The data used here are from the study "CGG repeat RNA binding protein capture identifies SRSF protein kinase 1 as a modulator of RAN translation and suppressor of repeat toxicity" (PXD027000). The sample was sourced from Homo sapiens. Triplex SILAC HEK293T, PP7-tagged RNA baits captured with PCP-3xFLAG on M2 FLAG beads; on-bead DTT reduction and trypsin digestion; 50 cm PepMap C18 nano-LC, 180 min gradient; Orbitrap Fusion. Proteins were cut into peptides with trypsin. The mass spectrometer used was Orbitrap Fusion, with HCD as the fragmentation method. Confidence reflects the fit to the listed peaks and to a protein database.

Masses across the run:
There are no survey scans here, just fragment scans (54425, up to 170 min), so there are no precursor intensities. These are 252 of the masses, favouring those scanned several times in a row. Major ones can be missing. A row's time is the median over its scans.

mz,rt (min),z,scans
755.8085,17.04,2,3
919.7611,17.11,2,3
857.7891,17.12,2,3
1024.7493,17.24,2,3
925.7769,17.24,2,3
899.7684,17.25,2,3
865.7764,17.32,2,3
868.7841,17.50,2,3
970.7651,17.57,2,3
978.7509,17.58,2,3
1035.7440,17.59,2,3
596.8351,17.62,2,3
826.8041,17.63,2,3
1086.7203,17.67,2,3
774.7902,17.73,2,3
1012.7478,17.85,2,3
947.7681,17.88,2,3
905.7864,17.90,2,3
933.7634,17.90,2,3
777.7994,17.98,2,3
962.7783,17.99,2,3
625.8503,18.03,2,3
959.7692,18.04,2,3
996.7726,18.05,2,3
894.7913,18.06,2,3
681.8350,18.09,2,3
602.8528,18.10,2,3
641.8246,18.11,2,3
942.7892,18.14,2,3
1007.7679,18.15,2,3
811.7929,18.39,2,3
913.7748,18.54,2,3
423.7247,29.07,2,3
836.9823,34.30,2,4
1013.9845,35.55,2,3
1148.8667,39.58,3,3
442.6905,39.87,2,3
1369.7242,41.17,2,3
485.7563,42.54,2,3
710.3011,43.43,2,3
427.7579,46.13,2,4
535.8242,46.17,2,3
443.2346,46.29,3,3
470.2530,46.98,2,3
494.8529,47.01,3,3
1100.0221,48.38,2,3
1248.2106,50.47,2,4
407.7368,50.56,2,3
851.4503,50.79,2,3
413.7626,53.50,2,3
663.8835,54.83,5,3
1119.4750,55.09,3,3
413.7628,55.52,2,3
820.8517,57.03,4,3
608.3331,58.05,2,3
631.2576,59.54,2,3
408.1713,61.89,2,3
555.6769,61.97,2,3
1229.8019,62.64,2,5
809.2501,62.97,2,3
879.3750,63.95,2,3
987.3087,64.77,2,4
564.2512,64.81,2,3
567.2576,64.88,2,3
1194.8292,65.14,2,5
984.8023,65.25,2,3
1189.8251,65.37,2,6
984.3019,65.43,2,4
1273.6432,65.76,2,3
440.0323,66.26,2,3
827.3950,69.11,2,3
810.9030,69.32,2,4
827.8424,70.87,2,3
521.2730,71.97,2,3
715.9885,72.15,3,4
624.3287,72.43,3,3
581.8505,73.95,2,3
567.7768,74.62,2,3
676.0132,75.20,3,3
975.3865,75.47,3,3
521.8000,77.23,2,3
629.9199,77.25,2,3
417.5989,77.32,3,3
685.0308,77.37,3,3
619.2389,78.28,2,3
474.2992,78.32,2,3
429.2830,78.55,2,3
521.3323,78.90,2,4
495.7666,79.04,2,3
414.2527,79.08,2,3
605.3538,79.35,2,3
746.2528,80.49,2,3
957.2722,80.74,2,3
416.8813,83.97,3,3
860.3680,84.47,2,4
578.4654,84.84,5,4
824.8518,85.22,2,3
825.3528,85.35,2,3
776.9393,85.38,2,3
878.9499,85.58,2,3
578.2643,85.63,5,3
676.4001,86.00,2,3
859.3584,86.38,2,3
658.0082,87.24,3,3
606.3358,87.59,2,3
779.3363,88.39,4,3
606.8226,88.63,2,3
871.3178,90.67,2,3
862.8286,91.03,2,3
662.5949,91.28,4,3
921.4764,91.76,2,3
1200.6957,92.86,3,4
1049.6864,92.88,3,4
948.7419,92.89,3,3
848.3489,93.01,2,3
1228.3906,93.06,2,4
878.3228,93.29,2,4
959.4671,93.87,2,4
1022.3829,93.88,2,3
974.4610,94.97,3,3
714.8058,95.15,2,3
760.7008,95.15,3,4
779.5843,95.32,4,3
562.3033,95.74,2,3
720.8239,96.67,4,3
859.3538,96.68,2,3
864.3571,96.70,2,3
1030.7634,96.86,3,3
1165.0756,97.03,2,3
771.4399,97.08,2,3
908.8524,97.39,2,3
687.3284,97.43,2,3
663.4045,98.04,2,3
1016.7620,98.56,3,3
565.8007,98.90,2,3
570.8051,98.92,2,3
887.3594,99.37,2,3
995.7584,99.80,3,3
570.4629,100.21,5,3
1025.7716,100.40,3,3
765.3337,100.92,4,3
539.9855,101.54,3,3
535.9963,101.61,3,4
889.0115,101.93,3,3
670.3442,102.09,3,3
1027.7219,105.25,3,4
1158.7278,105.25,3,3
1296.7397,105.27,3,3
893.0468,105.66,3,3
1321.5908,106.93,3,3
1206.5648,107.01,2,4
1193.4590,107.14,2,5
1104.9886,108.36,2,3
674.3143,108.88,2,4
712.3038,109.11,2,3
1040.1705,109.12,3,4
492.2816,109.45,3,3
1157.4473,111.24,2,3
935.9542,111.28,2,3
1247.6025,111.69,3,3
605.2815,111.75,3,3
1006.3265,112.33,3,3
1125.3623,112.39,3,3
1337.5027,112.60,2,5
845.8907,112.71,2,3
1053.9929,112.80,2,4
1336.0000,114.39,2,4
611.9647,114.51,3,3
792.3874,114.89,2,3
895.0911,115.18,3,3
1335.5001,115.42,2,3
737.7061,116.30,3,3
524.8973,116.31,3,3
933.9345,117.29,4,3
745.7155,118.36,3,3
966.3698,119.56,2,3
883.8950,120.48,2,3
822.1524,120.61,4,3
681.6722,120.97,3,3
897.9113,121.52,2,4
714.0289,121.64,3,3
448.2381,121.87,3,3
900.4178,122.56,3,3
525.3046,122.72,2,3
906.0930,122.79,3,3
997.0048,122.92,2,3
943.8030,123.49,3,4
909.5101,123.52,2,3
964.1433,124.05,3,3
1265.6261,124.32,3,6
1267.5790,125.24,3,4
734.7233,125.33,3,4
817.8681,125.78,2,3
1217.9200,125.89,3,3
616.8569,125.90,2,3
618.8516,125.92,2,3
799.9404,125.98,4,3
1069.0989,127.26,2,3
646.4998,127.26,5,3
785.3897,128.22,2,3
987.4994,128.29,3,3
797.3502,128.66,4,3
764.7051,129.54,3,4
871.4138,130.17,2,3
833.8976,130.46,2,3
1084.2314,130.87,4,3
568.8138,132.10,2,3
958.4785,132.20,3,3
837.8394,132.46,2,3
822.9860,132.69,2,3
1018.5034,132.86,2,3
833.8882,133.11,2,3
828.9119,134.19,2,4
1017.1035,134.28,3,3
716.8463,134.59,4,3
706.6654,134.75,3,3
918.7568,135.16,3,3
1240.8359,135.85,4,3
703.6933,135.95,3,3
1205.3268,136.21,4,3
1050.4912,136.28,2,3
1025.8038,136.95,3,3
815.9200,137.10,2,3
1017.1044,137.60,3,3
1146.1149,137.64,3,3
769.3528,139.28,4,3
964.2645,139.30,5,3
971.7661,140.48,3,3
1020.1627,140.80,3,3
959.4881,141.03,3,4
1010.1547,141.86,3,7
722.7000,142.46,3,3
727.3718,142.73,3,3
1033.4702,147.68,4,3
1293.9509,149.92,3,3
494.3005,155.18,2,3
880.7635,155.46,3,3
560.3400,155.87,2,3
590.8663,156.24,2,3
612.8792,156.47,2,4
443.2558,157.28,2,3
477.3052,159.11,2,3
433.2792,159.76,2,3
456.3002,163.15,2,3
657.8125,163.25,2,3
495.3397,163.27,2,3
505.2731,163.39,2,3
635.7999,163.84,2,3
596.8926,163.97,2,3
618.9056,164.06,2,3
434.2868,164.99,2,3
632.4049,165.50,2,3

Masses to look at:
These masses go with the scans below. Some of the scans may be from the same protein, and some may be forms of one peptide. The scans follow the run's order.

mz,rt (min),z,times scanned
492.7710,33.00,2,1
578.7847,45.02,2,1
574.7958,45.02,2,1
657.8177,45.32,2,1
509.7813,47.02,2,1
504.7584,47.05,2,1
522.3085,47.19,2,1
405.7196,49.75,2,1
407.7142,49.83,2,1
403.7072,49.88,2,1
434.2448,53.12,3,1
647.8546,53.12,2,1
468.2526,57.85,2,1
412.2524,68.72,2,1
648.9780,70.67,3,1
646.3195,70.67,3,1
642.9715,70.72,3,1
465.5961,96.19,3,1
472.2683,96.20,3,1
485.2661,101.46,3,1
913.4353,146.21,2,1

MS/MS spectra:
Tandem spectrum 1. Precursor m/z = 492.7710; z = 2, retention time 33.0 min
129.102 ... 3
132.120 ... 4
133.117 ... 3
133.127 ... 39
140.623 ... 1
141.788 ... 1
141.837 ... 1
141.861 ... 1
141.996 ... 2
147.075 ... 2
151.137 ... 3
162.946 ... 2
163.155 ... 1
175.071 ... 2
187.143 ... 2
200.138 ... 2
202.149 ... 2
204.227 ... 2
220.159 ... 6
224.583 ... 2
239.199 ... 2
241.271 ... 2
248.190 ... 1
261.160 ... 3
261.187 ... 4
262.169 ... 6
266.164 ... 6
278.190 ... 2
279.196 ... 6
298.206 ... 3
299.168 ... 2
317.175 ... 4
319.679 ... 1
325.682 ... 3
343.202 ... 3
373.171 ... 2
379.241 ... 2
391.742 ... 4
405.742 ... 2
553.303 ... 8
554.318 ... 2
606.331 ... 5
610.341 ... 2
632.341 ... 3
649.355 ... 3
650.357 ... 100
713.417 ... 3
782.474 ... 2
Ions assigned: 650.357 y6, 553.303 y5, 220.159 int(SK(+4.03)), 317.175 b3-H2O, 391.742 y7^2, 325.682 y6^2, 632.341 y6-H2O, 202.149 int(SK(+4.03)-H2O), 379.241 y3, 278.190 y2, 782.474 y7, 175.071 a2, 373.171 int(PSST)
Ranking:
  DSK(+4.03)PSSTPR(+6.02) (0.99)
Protein: Nucleophosmin (NPM1, P06748)

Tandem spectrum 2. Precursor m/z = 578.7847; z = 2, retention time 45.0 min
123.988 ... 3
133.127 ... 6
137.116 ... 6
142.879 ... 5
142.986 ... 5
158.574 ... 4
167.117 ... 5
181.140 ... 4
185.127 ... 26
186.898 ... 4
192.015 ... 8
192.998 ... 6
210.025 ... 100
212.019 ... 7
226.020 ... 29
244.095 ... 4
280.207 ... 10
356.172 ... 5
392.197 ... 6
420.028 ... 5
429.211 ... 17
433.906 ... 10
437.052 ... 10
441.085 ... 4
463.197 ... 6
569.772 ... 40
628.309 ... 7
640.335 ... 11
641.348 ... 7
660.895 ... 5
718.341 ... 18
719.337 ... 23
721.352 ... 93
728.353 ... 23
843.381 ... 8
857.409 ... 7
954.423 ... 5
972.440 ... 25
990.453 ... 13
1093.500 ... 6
Ions assigned: 569.772 precursor-H2O^2, 185.127 y1, 972.440 b9, 728.353 y7, 429.211 b3, 990.453 y9, 843.381 y8, 857.409 b8, 628.309 b5, 954.423 b9-H2O, 356.172 b6-H2O^2, 167.117 y1-H2O
Ranking:
  R(+10.01)FDAQTGADR(+10.01) (0.99)
Protein: 26S proteasome regulatory subunit 6B (PSMC4, P43686)

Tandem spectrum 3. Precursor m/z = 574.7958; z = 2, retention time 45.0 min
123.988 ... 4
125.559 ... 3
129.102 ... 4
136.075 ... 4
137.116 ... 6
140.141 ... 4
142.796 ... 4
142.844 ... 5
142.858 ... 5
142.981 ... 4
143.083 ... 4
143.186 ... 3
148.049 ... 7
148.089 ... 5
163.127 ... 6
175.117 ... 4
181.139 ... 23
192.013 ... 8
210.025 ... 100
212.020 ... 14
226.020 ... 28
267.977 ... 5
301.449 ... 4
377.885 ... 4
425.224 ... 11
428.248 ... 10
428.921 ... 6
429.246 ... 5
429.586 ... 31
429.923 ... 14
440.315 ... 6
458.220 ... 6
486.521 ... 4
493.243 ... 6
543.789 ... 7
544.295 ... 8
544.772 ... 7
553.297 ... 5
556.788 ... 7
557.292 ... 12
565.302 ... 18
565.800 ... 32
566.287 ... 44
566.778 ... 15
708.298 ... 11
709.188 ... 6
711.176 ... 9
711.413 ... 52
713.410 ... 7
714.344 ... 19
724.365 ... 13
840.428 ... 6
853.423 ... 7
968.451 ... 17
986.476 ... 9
Ions assigned: 566.287 precursor-NH3^2, 181.139 y1, 968.451 b9, 724.365 y7, 425.224 b3, 853.423 b8, 163.127 y1-H2O
Ranking:
  R(+6.02)FDAQTGADR(+6.02) (0.50)
Protein: 26S proteasome regulatory subunit 6B (PSMC4, P43686), if the peptide is right

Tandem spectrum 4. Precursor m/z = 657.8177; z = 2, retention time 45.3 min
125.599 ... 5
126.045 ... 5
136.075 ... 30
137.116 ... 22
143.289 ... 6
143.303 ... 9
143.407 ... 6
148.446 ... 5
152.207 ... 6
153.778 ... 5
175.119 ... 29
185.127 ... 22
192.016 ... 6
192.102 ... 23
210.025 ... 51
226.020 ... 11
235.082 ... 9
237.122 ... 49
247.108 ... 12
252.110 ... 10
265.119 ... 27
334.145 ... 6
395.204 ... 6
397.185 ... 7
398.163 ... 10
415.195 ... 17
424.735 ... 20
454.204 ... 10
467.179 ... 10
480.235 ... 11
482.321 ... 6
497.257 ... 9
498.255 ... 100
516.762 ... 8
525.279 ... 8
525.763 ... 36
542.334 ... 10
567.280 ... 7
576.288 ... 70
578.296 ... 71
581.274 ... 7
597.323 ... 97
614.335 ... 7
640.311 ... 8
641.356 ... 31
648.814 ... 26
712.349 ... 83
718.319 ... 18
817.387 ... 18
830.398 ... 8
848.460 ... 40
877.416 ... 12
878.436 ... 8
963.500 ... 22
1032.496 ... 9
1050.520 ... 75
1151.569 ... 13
Ions assigned: 498.255 y4, 597.323 y5, 712.349 y6, 1050.520 y9, 576.288 y10^2, 237.122 a2, 848.460 y7, 525.763 y9^2, 136.075 immonium Y, 265.119 b2, 648.814 precursor-H2O^2, 963.500 y8, 185.127 y1, 424.735 y7^2, 718.319 b6, 817.387 b7, 1151.569 y10, 247.108 b2-H2O, 454.204 int(SDK(+8.01)D), 467.179 b4, 1032.496 y9-H2O, 516.762 y9-H2O^2, 567.280 y10-H2O^2, 334.145 b3-H2O
Ranking:
  YTSDK(+8.01)DVPSER(+10.01) (0.99)
Protein: Pre-mRNA-splicing factor CWC22 homolog (CWC22, Q9HCG8)

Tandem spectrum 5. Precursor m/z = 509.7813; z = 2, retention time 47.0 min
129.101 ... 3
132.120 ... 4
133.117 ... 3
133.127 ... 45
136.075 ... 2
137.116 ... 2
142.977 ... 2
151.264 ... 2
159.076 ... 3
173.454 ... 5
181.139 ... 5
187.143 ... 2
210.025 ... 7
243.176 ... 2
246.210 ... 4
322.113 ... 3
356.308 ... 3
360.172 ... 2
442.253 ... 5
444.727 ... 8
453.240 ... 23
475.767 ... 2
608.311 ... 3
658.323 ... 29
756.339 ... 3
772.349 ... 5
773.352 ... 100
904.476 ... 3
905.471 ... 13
Ions assigned: 773.352 y6, 658.323 y5, 453.240 y7^2, 905.471 y7, 444.727 y7-NH3^2, 181.139 y1, 442.253 y3, 246.210 b2
Ranking:
  IK(+4.03)DSENFR(+6.02) (0.99)
Protein: Pre-mRNA-splicing factor CWC22 homolog (CWC22, Q9HCG8)

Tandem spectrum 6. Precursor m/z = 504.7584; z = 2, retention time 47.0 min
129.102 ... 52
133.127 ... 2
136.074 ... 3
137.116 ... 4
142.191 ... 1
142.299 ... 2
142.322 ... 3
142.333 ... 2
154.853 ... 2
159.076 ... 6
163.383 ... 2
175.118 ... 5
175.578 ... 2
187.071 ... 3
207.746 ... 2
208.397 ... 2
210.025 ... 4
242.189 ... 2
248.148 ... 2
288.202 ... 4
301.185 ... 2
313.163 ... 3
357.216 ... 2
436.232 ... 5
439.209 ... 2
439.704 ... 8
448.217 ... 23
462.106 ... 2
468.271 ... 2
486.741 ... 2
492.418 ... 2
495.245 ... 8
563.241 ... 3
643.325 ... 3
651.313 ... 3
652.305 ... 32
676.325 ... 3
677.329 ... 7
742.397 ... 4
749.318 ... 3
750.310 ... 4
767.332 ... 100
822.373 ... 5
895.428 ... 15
Ions assigned: 767.332 y6, 652.305 y5, 448.217 y7^2, 895.428 y7, 439.704 y7-NH3^2, 175.118 y1, 436.232 y3, 750.310 y6-NH3, 749.318 y6-H2O, 357.216 b3, 439.209 y7-H2O^2, 242.189 b2
Ranking:
  IKDSENFR (0.95)
Protein: Pre-mRNA-splicing factor CWC22 homolog (CWC22, Q9HCG8)

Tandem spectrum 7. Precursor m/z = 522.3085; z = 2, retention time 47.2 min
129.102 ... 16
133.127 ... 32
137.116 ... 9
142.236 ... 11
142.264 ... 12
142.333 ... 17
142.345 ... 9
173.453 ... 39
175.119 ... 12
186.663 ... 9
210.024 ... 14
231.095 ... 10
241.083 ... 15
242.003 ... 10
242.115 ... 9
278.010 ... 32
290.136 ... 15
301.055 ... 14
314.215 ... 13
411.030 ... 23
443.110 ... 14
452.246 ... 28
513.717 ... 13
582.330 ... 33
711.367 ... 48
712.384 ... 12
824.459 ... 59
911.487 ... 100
Ions assigned: 911.487 y8, 824.459 y7, 711.367 y6, 582.330 y5
Ranking:
  K(+4.03)SLESINSR(+6.02) (0.99)
Protein: Large ribosomal subunit protein eL30 (RPL30, P62888)

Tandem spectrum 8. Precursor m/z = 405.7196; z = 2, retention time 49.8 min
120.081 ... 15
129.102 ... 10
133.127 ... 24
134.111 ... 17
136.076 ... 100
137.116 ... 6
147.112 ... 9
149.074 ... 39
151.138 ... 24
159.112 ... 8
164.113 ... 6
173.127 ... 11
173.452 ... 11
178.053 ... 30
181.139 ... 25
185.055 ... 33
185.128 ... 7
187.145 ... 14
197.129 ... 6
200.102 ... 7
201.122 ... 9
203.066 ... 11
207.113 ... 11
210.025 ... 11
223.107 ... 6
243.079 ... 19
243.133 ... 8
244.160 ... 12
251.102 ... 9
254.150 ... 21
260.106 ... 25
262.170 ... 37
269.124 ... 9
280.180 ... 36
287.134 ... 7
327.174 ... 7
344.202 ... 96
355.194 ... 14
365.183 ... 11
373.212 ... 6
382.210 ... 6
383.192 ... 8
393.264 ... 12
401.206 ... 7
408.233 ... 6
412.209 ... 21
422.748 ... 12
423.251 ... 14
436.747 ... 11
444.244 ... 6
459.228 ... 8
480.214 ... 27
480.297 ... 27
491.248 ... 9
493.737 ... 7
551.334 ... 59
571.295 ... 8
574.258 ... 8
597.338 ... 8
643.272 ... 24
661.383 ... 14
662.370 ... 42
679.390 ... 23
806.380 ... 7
Ions assigned: 551.334 y5, 662.370 y6-NH3, 262.170 y2-H2O, 280.180 y2, 480.297 y4, 260.106 b2, 133.127 y1-H2O, 151.138 y1, 643.272 b6-NH3, 679.390 y6, 243.079 b2-NH3, 134.111 y1-NH3, 661.383 y6-H2O, 393.264 y3, 269.124 int(QAS-H2O), 287.134 int(QAS), 401.206 int(ASIE)
Ranking:
  MQASIEK(+4.03) (0.99)
Protein: Nucleophosmin (NPM1, P06748)

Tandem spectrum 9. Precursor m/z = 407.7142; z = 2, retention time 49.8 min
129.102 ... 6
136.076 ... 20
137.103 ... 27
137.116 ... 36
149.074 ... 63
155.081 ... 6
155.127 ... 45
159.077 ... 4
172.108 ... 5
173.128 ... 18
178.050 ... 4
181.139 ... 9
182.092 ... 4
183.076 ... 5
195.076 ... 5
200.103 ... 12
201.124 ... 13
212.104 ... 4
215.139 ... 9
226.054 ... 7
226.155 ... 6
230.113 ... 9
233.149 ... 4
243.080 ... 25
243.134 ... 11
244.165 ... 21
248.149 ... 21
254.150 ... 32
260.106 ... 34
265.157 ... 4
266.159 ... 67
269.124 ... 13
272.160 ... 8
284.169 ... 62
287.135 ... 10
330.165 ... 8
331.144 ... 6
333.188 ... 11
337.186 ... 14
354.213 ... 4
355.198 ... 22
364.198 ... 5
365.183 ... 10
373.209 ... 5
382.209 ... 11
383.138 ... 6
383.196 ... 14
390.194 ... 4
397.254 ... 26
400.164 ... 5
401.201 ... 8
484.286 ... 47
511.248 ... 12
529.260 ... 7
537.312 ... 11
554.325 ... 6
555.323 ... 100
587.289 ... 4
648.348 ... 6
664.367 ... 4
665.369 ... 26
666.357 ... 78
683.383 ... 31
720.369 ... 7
Compared with scan 8, the neutral mass is about 3.99 Da heavier. Recurring here: that scan's b2. Shifted by that mass: scan 8's y1 to 155.127, y2 to 284.169, y3 to 397.254, y4 to 484.286, y5 to 555.323.
Ions assigned: 555.323 y5, 666.357 y6-NH3, 266.159 y2-H2O, 284.169 y2, 484.286 y4, 155.127 y1, 137.116 y1-H2O, 260.106 b2, 254.150 int(ASI-H2O), 683.383 y6, 665.369 y6-H2O, 397.254 y3, 243.080 b2-NH3, 173.128 int(SI-CO), 269.124 int(QAS-H2O), 201.124 int(SI), 200.103 int(QA), 333.188 y6-H2O^2, 243.134 int(IE), 537.312 y5-H2O, 287.135 int(QAS), 215.139 int(IE-CO), 401.201 int(ASIE), 272.160 int(ASI), 330.165 int(SIE), 331.144 b3, 172.108 int(QA-CO), 400.164 b4-H2O, 159.077 int(AS)
Ranking:
  MQASIEK(+8.01) (0.99)
Protein: Nucleophosmin (NPM1, P06748)

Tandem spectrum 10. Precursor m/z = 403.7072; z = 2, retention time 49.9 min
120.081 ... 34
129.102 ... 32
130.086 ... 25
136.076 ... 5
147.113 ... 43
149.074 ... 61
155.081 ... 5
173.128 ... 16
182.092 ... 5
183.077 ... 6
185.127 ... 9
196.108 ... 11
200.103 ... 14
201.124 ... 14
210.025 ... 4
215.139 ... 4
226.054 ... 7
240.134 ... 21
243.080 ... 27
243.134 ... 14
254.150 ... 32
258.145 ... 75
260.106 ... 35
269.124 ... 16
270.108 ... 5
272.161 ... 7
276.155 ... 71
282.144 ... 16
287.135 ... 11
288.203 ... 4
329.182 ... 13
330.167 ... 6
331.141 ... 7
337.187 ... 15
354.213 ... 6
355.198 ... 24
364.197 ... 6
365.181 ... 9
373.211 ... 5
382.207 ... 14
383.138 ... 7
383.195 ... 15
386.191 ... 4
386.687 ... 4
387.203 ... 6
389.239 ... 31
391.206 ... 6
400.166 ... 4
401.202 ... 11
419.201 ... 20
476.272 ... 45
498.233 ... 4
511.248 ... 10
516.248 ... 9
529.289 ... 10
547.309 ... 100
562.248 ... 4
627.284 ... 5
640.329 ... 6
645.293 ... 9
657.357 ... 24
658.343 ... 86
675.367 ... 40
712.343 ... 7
Compared with scan 8, the neutral mass is about 4.02 Da lighter. The peaks in common include scan 8's b2. Moved by the same mass: that scan's y1 to 147.113, y2 to 276.155, y3 to 389.239, y4 to 476.272, y5 to 547.309.
Ions assigned: 547.309 y5, 658.343 y6-NH3, 258.145 y2-H2O, 276.155 y2, 476.272 y4, 147.113 y1, 675.367 y6, 260.106 b2, 129.102 y1-H2O, 254.150 int(ASI-H2O), 389.239 y3, 243.080 b2-NH3, 130.086 y1-NH3, 657.357 y6-H2O, 173.128 int(SI-CO), 269.124 int(QAS-H2O), 200.103 int(QA), 243.134 int(IE), 201.124 int(SI), 329.182 y6-H2O^2, 401.202 int(ASIE), 287.135 int(QAS), 272.161 int(ASI), 331.141 b3, 330.167 int(SIE), 400.166 b4-H2O, 215.139 int(IE-CO)
Ranking:
  MQASIEK (0.99)
Protein: Nucleophosmin (NPM1, P06748)

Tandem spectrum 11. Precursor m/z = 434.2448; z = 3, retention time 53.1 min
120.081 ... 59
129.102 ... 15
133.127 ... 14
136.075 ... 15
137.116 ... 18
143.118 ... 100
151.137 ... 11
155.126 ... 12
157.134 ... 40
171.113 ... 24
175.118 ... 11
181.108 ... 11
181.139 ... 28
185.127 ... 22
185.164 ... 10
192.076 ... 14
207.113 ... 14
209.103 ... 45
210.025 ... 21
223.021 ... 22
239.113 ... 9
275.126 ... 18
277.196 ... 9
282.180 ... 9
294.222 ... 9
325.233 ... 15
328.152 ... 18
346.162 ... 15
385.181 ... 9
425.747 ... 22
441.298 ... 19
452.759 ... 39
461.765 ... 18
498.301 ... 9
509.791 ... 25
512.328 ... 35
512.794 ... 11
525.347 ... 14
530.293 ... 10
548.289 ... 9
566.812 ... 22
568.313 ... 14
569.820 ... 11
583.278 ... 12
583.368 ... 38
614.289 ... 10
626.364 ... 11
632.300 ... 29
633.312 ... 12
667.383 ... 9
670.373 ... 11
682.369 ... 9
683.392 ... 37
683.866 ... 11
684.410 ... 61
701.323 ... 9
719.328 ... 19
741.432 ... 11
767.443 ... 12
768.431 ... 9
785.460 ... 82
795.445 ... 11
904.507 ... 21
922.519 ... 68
Ions assigned: 143.118 a2, 785.460 y7, 922.519 y8, 684.410 y6, 120.081 immonium F, 209.103 int(AH), 452.759 y8-H2O^2, 583.368 y5, 512.328 y4, 181.139 y1, 171.113 b2, 904.507 y8-H2O, 275.126 int(HH), 461.765 y8^2, 346.162 int(AHH), 767.443 y7-H2O, 181.108 int(AH-CO), 530.293 y9^2, 667.383 y6-NH3, 239.113 int(HT), 294.222 y2, 277.196 y2-NH3, 768.431 y7-NH3
Ranking:
  AVAHHTTAAFIR(+6.02) (0.99)
Protein: 26S proteasome regulatory subunit 6B (PSMC4, P43686)

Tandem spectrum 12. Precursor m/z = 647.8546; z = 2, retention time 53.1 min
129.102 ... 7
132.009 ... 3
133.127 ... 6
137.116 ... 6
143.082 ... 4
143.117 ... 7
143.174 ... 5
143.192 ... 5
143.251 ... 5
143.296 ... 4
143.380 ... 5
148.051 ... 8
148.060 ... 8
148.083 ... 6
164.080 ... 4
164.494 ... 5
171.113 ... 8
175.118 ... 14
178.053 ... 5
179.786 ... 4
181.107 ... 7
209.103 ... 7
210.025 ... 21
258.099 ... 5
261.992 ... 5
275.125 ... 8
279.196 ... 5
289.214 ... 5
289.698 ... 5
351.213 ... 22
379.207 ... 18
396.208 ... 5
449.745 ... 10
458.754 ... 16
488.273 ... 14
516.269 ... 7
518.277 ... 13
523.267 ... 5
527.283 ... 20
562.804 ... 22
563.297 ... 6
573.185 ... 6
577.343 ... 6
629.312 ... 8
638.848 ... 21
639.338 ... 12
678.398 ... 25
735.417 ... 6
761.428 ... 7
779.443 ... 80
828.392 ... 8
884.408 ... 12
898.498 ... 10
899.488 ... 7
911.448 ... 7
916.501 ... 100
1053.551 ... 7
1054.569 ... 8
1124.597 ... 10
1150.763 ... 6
Against scan 11, this peptide measures about 6.02 Da lighter. Shared peaks include that scan's b2. Moved by the same mass: that scan's y1 to 175.118, y5 to 577.343, y6 to 678.398, y7 to 779.443, y8 to 916.501.
Ions assigned: 916.501 y8, 779.443 y7, 678.398 y6, 351.213 a4, 562.804 y10^2, 638.848 precursor-H2O^2, 527.283 y9^2, 379.207 b4, 458.754 y8^2, 175.118 y1, 488.273 a5, 518.277 y9-H2O^2, 639.338 precursor-NH3^2, 898.498 y8-H2O, 449.745 y8-H2O^2, 1124.597 y10, 171.113 b2, 275.125 int(HH), 761.428 y7-H2O, 143.117 a2, 516.269 b5, 209.103 int(AH), 181.107 int(AH-CO), 1053.551 y9, 577.343 y5, 143.082 int(AA)
Ranking:
  AVAHHTTAAFIR (0.99)
Protein: 26S proteasome regulatory subunit 6B (PSMC4, P43686)

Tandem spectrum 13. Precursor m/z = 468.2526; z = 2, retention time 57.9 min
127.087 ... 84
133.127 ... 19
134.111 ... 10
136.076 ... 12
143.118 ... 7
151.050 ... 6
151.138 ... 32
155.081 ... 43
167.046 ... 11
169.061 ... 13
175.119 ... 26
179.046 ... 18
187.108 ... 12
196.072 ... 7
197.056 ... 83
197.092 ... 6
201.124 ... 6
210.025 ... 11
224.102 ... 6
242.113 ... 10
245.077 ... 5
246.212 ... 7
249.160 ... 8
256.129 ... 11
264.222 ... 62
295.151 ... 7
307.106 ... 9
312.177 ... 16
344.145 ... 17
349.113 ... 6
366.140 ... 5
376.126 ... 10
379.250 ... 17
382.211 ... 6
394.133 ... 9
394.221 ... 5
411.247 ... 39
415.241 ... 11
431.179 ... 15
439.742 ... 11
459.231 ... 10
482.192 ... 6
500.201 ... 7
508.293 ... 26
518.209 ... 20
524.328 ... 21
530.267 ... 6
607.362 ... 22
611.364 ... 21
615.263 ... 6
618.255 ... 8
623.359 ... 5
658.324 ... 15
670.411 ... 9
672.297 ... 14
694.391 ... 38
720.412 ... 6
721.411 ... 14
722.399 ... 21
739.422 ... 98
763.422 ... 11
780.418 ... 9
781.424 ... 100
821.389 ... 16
Ions assigned: 781.424 y7, 127.087 a2, 264.222 y2, 155.081 b2, 694.391 y6, 151.138 y1, 508.293 y4, 607.362 y5, 133.127 y1-H2O, 344.145 int(VED), 379.250 y3, 431.179 int(SVED), 439.742 y8^2, 134.111 y1-NH3, 242.113 b3, 246.212 y2-H2O, 615.263 int(PSSVED), 382.211 y7-H2O^2, 224.102 b3-H2O
Ranking:
  GPSSVEDIK(+4.03) (0.99)
Protein: Nucleophosmin (NPM1, P06748)

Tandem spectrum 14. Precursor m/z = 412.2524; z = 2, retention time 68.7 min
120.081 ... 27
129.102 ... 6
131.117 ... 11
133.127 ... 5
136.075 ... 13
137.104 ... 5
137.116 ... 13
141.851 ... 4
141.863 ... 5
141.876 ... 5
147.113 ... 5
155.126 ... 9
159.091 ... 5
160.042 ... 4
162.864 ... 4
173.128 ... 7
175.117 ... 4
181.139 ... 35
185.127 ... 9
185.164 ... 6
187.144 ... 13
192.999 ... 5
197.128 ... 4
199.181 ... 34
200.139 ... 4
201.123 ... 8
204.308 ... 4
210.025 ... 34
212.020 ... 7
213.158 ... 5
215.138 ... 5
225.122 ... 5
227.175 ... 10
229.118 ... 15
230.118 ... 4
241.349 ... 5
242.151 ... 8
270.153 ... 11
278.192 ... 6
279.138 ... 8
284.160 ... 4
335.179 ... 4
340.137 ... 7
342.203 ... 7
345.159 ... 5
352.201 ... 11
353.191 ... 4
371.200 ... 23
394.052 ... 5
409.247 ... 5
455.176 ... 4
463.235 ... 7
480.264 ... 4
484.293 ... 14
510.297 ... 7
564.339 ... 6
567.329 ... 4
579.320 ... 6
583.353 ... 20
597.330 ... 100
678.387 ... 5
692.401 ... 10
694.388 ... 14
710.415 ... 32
Ions assigned: 597.330 y5, 181.139 y1, 199.181 a2, 710.415 y6, 692.401 y6-H2O, 227.175 b2, 279.138 y2-NH3, 510.297 y4, 579.320 y5-H2O, 409.247 y3
Ranking:
  ILSTIDR(+6.02) (0.99)
Protein: 26S proteasome regulatory subunit 6B (PSMC4, P43686)

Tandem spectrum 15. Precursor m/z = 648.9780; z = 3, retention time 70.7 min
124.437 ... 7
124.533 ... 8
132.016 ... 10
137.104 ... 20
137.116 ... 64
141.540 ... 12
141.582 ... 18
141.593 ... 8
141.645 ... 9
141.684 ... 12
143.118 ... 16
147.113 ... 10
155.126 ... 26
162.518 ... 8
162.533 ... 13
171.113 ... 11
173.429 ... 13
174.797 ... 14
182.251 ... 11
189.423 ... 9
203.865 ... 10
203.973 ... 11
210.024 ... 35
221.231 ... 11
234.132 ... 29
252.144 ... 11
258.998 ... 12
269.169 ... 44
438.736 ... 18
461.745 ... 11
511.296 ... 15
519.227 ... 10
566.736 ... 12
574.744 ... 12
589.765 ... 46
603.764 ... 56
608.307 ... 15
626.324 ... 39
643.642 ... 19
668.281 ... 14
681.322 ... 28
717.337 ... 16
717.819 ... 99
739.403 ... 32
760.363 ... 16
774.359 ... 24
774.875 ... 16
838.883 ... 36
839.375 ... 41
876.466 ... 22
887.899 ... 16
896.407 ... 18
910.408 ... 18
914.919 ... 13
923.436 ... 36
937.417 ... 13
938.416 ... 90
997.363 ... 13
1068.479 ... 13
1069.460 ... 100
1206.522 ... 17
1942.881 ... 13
Ions assigned: 1069.460 b9, 717.819 b12^2, 938.416 b8, 137.116 y1-H2O, 603.764 b10^2, 269.169 y2, 626.324 y5, 923.436 y15^2, 838.883 b14^2, 739.403 y6, 681.322 b6, 155.126 y1, 774.359 b13^2, 876.466 y7, 438.736 y7^2, 1206.522 b10, 887.899 y14^2, 143.118 a2, 511.296 y4, 608.307 y5-H2O, 914.919 y15-NH3^2, 252.144 y2-NH3, 171.113 b2
Ranking:
  VANDR(+10.01)DQEMHIDLENK(+8.01) (0.99)
Protein: Pre-mRNA-splicing factor CWC22 homolog (CWC22, Q9HCG8)

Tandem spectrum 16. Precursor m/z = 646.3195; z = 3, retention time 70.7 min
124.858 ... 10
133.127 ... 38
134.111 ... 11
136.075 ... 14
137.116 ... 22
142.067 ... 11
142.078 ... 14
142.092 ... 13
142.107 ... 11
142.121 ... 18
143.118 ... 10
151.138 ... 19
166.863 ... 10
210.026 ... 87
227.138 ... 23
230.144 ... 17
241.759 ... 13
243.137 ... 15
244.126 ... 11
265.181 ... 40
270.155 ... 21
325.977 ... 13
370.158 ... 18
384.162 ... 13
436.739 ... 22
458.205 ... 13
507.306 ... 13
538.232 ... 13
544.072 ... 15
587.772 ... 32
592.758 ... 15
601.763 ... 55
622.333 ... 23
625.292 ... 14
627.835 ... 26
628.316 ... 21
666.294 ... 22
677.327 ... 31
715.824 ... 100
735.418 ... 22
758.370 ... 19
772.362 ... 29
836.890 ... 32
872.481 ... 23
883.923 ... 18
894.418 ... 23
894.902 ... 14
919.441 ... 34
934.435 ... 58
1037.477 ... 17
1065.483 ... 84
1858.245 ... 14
Ions assigned: 715.824 b12^2, 1065.483 b9, 934.435 b8, 601.763 b10^2, 265.181 y2, 133.127 y1-H2O, 919.441 y15^2, 836.890 b14^2, 677.327 b6, 772.362 b13^2, 622.333 y5, 872.481 y7, 735.418 y6, 436.739 y7^2, 151.138 y1, 883.923 y14^2, 1037.477 a9, 592.758 b10-H2O^2, 507.306 y4, 134.111 y1-NH3, 143.118 a2
Ranking:
  VANDR(+6.02)DQEMHIDLENK(+4.03) (0.99)
Protein: Pre-mRNA-splicing factor CWC22 homolog (CWC22, Q9HCG8)

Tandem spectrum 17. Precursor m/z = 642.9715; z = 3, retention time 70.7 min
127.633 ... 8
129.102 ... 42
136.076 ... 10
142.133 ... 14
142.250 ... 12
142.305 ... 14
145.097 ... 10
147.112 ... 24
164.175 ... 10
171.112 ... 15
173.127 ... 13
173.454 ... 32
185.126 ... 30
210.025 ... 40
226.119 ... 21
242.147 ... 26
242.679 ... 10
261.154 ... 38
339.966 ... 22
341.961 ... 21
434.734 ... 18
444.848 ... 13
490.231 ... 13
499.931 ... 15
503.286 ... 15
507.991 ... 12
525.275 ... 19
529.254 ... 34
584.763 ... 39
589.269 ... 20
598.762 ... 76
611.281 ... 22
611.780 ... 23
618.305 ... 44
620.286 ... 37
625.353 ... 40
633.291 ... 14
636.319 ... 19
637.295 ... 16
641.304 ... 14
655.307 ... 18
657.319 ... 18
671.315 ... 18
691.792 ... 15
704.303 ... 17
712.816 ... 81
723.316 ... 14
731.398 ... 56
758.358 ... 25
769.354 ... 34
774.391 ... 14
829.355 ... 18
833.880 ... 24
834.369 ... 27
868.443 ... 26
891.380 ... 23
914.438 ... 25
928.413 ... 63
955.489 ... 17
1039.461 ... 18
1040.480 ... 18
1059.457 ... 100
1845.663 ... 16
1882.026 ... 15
Ions assigned: 1059.457 b9, 712.816 b12^2, 598.762 b10^2, 928.413 b8, 731.398 y6, 618.305 y5, 129.102 y1-H2O, 261.154 y2, 620.286 y10-NH3^2, 769.354 b13^2, 868.443 y7, 833.880 b14^2, 147.112 y1, 655.307 b11^2, 671.315 b6, 434.734 y7^2, 704.303 b12-NH3^2, 637.295 precursor-NH3^3, 503.286 y4, 171.112 b2
Ranking:
  VANDRDQEMHIDLENK (0.99)
Protein: Pre-mRNA-splicing factor CWC22 homolog (CWC22, Q9HCG8)

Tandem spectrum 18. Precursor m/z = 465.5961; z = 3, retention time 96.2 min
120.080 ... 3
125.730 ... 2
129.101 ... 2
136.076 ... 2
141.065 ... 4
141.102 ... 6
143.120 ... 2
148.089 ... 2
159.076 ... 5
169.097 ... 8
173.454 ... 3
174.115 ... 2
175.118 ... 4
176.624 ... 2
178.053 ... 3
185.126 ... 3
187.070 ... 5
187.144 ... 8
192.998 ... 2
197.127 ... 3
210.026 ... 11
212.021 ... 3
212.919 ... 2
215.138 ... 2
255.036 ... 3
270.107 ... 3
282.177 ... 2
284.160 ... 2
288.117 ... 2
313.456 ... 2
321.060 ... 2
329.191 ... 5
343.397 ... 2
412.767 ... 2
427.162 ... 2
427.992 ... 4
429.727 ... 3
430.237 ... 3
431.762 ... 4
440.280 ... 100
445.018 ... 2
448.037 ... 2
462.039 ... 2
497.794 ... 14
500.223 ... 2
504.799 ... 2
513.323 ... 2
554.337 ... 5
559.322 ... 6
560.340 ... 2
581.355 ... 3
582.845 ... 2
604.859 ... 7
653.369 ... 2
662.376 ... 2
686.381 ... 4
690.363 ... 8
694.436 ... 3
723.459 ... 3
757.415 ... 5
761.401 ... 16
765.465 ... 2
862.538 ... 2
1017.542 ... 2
Ions assigned: 440.280 y8^2, 497.794 y9^2, 187.144 int(TL-CO), 169.097 int(PA), 604.859 y11^2, 141.102 int(PA-CO), 329.191 y3, 159.076 a2, 187.070 b2, 554.337 y10^2, 431.762 y8-NH3^2, 175.118 y1, 581.355 y5-NH3, 694.436 y6-NH3, 270.107 b3-H2O, 197.127 int(TL-H2O), 185.126 int(AL), 662.376 y12^2, 862.538 y8-NH3, 215.138 int(TL), 653.369 y12-H2O^2, 765.465 y7-NH3, 288.117 b3
Ranking:
  ADTLDPALLRPGR (0.99)
Protein: 26S proteasome regulatory subunit 6B (PSMC4, P43686)

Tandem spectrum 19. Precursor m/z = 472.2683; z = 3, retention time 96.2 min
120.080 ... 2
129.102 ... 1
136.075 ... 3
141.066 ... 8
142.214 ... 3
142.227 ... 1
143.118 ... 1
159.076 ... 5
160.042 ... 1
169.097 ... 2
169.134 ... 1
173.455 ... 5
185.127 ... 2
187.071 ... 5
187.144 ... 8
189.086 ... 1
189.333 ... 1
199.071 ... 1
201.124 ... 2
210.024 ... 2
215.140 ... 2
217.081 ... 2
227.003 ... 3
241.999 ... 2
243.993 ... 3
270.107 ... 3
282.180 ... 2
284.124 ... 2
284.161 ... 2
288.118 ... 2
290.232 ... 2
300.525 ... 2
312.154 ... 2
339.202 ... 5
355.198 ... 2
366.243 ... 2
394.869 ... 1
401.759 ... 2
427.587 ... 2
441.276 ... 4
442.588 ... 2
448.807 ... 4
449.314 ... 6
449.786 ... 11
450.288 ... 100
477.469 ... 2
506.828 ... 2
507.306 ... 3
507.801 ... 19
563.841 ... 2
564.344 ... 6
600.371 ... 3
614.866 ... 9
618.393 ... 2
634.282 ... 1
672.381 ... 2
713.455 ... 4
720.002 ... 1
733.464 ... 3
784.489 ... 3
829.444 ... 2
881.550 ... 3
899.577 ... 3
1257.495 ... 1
Against scan 18, this peptide measures about 20.02 Da heavier. Recurring here: that scan's b2 and b3. Moved by the same mass, divided by the ion's charge: scan 18's y8^2 to 450.288, y9^2 to 507.801, y10^2 to 564.344, y11^2 to 614.866, y12^2 to 672.381.
Ions assigned: 450.288 y8^2, 507.801 y9^2, 614.866 y11^2, 187.144 int(TL-CO), 564.344 y10^2, 187.071 b2, 339.202 y3, 159.076 a2, 899.577 y8, 270.107 b3-H2O, 185.127 y1, 288.118 b3, 282.180 int(PAL), 672.381 y12^2, 217.081 int(DT), 169.097 int(PA), 618.393 y5, 215.140 int(TL), 366.243 y6^2, 401.759 y7^2, 284.124 int(DPA), 189.086 int(DT-CO), 199.071 int(DT-H2O)
Ranking:
  ADTLDPALLR(+10.01)PGR(+10.01) (0.99)
Protein: 26S proteasome regulatory subunit 6B (PSMC4, P43686)

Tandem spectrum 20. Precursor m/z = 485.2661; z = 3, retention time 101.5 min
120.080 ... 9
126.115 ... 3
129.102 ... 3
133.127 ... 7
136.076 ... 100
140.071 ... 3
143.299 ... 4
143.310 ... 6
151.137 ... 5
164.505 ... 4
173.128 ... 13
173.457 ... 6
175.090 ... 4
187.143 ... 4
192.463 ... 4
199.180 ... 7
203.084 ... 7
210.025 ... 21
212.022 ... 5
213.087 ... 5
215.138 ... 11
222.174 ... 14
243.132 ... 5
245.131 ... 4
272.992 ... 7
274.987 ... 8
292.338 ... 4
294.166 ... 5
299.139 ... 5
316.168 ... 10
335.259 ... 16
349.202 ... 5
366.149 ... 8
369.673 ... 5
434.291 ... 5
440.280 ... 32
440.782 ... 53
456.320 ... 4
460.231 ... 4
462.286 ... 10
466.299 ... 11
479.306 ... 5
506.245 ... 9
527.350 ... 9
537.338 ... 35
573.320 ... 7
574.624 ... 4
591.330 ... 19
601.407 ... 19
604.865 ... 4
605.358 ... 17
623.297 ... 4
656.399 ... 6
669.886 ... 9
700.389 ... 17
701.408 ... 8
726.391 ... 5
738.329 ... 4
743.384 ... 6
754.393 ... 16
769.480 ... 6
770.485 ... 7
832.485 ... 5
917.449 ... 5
Ions assigned: 136.076 immonium Y, 537.338 y5, 591.330 b5, 700.389 y6, 335.259 y3, 754.393 b6, 222.174 y2, 466.299 y4, 462.286 b4, 316.168 int(AML), 366.149 int(YAM), 573.320 b5-H2O, 133.127 y1-H2O, 917.449 b7, 151.137 y1, 434.291 a4, 349.202 b3
Ranking:
  K(+4.03)SEIEYYAMLAK(+4.03) (0.99)
Protein: Large ribosomal subunit protein eL30 (RPL30, P62888)

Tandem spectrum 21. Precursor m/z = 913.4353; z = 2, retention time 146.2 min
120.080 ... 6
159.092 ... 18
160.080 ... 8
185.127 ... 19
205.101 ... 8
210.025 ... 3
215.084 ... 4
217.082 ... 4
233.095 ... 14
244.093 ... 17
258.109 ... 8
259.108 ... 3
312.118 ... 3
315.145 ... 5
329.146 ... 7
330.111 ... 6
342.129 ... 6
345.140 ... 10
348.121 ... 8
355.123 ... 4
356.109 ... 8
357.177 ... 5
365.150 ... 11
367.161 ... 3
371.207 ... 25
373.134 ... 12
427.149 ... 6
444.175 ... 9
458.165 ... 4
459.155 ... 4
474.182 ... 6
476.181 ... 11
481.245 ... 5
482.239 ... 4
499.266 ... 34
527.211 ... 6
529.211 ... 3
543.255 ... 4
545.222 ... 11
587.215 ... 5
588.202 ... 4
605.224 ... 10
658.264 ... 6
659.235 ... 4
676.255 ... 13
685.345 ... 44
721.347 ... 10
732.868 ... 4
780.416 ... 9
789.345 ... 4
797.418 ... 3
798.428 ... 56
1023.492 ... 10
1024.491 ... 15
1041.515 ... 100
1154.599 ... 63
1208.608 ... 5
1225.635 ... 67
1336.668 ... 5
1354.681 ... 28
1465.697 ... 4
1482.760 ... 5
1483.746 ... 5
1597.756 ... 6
Ions assigned: 159.092 immonium W, 233.095 b2, 676.255 b6, 476.181 b4, 605.224 b5, 205.101 a2, 348.121 b3, 330.111 b3-H2O, 587.215 b5-H2O, 659.235 b6-NH3, 215.084 b2-H2O, 588.202 b5-NH3, 459.155 b4-NH3, 789.345 b7
Ranking:
  MTDQEAIQDLWQWR(+6.02) (0.65)
Protein: Nucleophosmin (NPM1, P06748), if the peptide is right

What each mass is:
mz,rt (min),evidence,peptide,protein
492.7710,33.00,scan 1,DSK(+4.03)PSSTPR(+6.02),NPM1
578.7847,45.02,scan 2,R(+10.01)FDAQTGADR(+10.01),PSMC4
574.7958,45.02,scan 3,R(+6.02)FDAQTGADR(+6.02) (uncertain),"PSMC4, if the peptide is right"
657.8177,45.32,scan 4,YTSDK(+8.01)DVPSER(+10.01),CWC22
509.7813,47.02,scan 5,IK(+4.03)DSENFR(+6.02),CWC22
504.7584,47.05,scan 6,IKDSENFR,CWC22
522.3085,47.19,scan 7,K(+4.03)SLESINSR(+6.02),RPL30
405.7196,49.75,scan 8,MQASIEK(+4.03),NPM1
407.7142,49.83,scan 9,MQASIEK(+8.01),NPM1
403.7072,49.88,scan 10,MQASIEK,NPM1
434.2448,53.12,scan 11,AVAHHTTAAFIR(+6.02),PSMC4
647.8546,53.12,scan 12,AVAHHTTAAFIR,PSMC4
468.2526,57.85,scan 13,GPSSVEDIK(+4.03),NPM1
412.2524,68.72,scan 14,ILSTIDR(+6.02),PSMC4
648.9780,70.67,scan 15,VANDR(+10.01)DQEMHIDLENK(+8.01),CWC22
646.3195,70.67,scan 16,VANDR(+6.02)DQEMHIDLENK(+4.03),CWC22
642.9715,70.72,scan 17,VANDRDQEMHIDLENK,CWC22
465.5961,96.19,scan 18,ADTLDPALLRPGR,PSMC4
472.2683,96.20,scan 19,ADTLDPALLR(+10.01)PGR(+10.01),PSMC4
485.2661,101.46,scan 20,K(+4.03)SEIEYYAMLAK(+4.03),RPL30
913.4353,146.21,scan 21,MTDQEAIQDLWQWR(+6.02) (uncertain),"NPM1, if the peptide is right"

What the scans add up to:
- Scans 1, 8, 9, 10 and 13: 3 peptides of Nucleophosmin (NPM1, P06748). These scans cover residues 213-221, 240-248 and 251-257 of its 294 residues. Scan 21 may belong here too.
- Scans 2, 11, 12, 14, 18 and 19: 4 peptides of 26S proteasome regulatory subunit 6B (PSMC4, P43686). These scans cover residues 115-121, 218-229, 274-283 and 314-326 of its 418 residues. Scan 3 may belong here too.
- Scans 4, 5, 6, 15, 16 and 17: 3 peptides of Pre-mRNA-splicing factor CWC22 homolog (CWC22, Q9HCG8). These scans cover residues 784-794, 800-815 and 840-847 of its 908 residues.
- Scans 7 and 20: 2 peptides of Large ribosomal subunit protein eL30 (RPL30, P62888). These scans cover residues 9-17 and 57-68 of its 115 residues.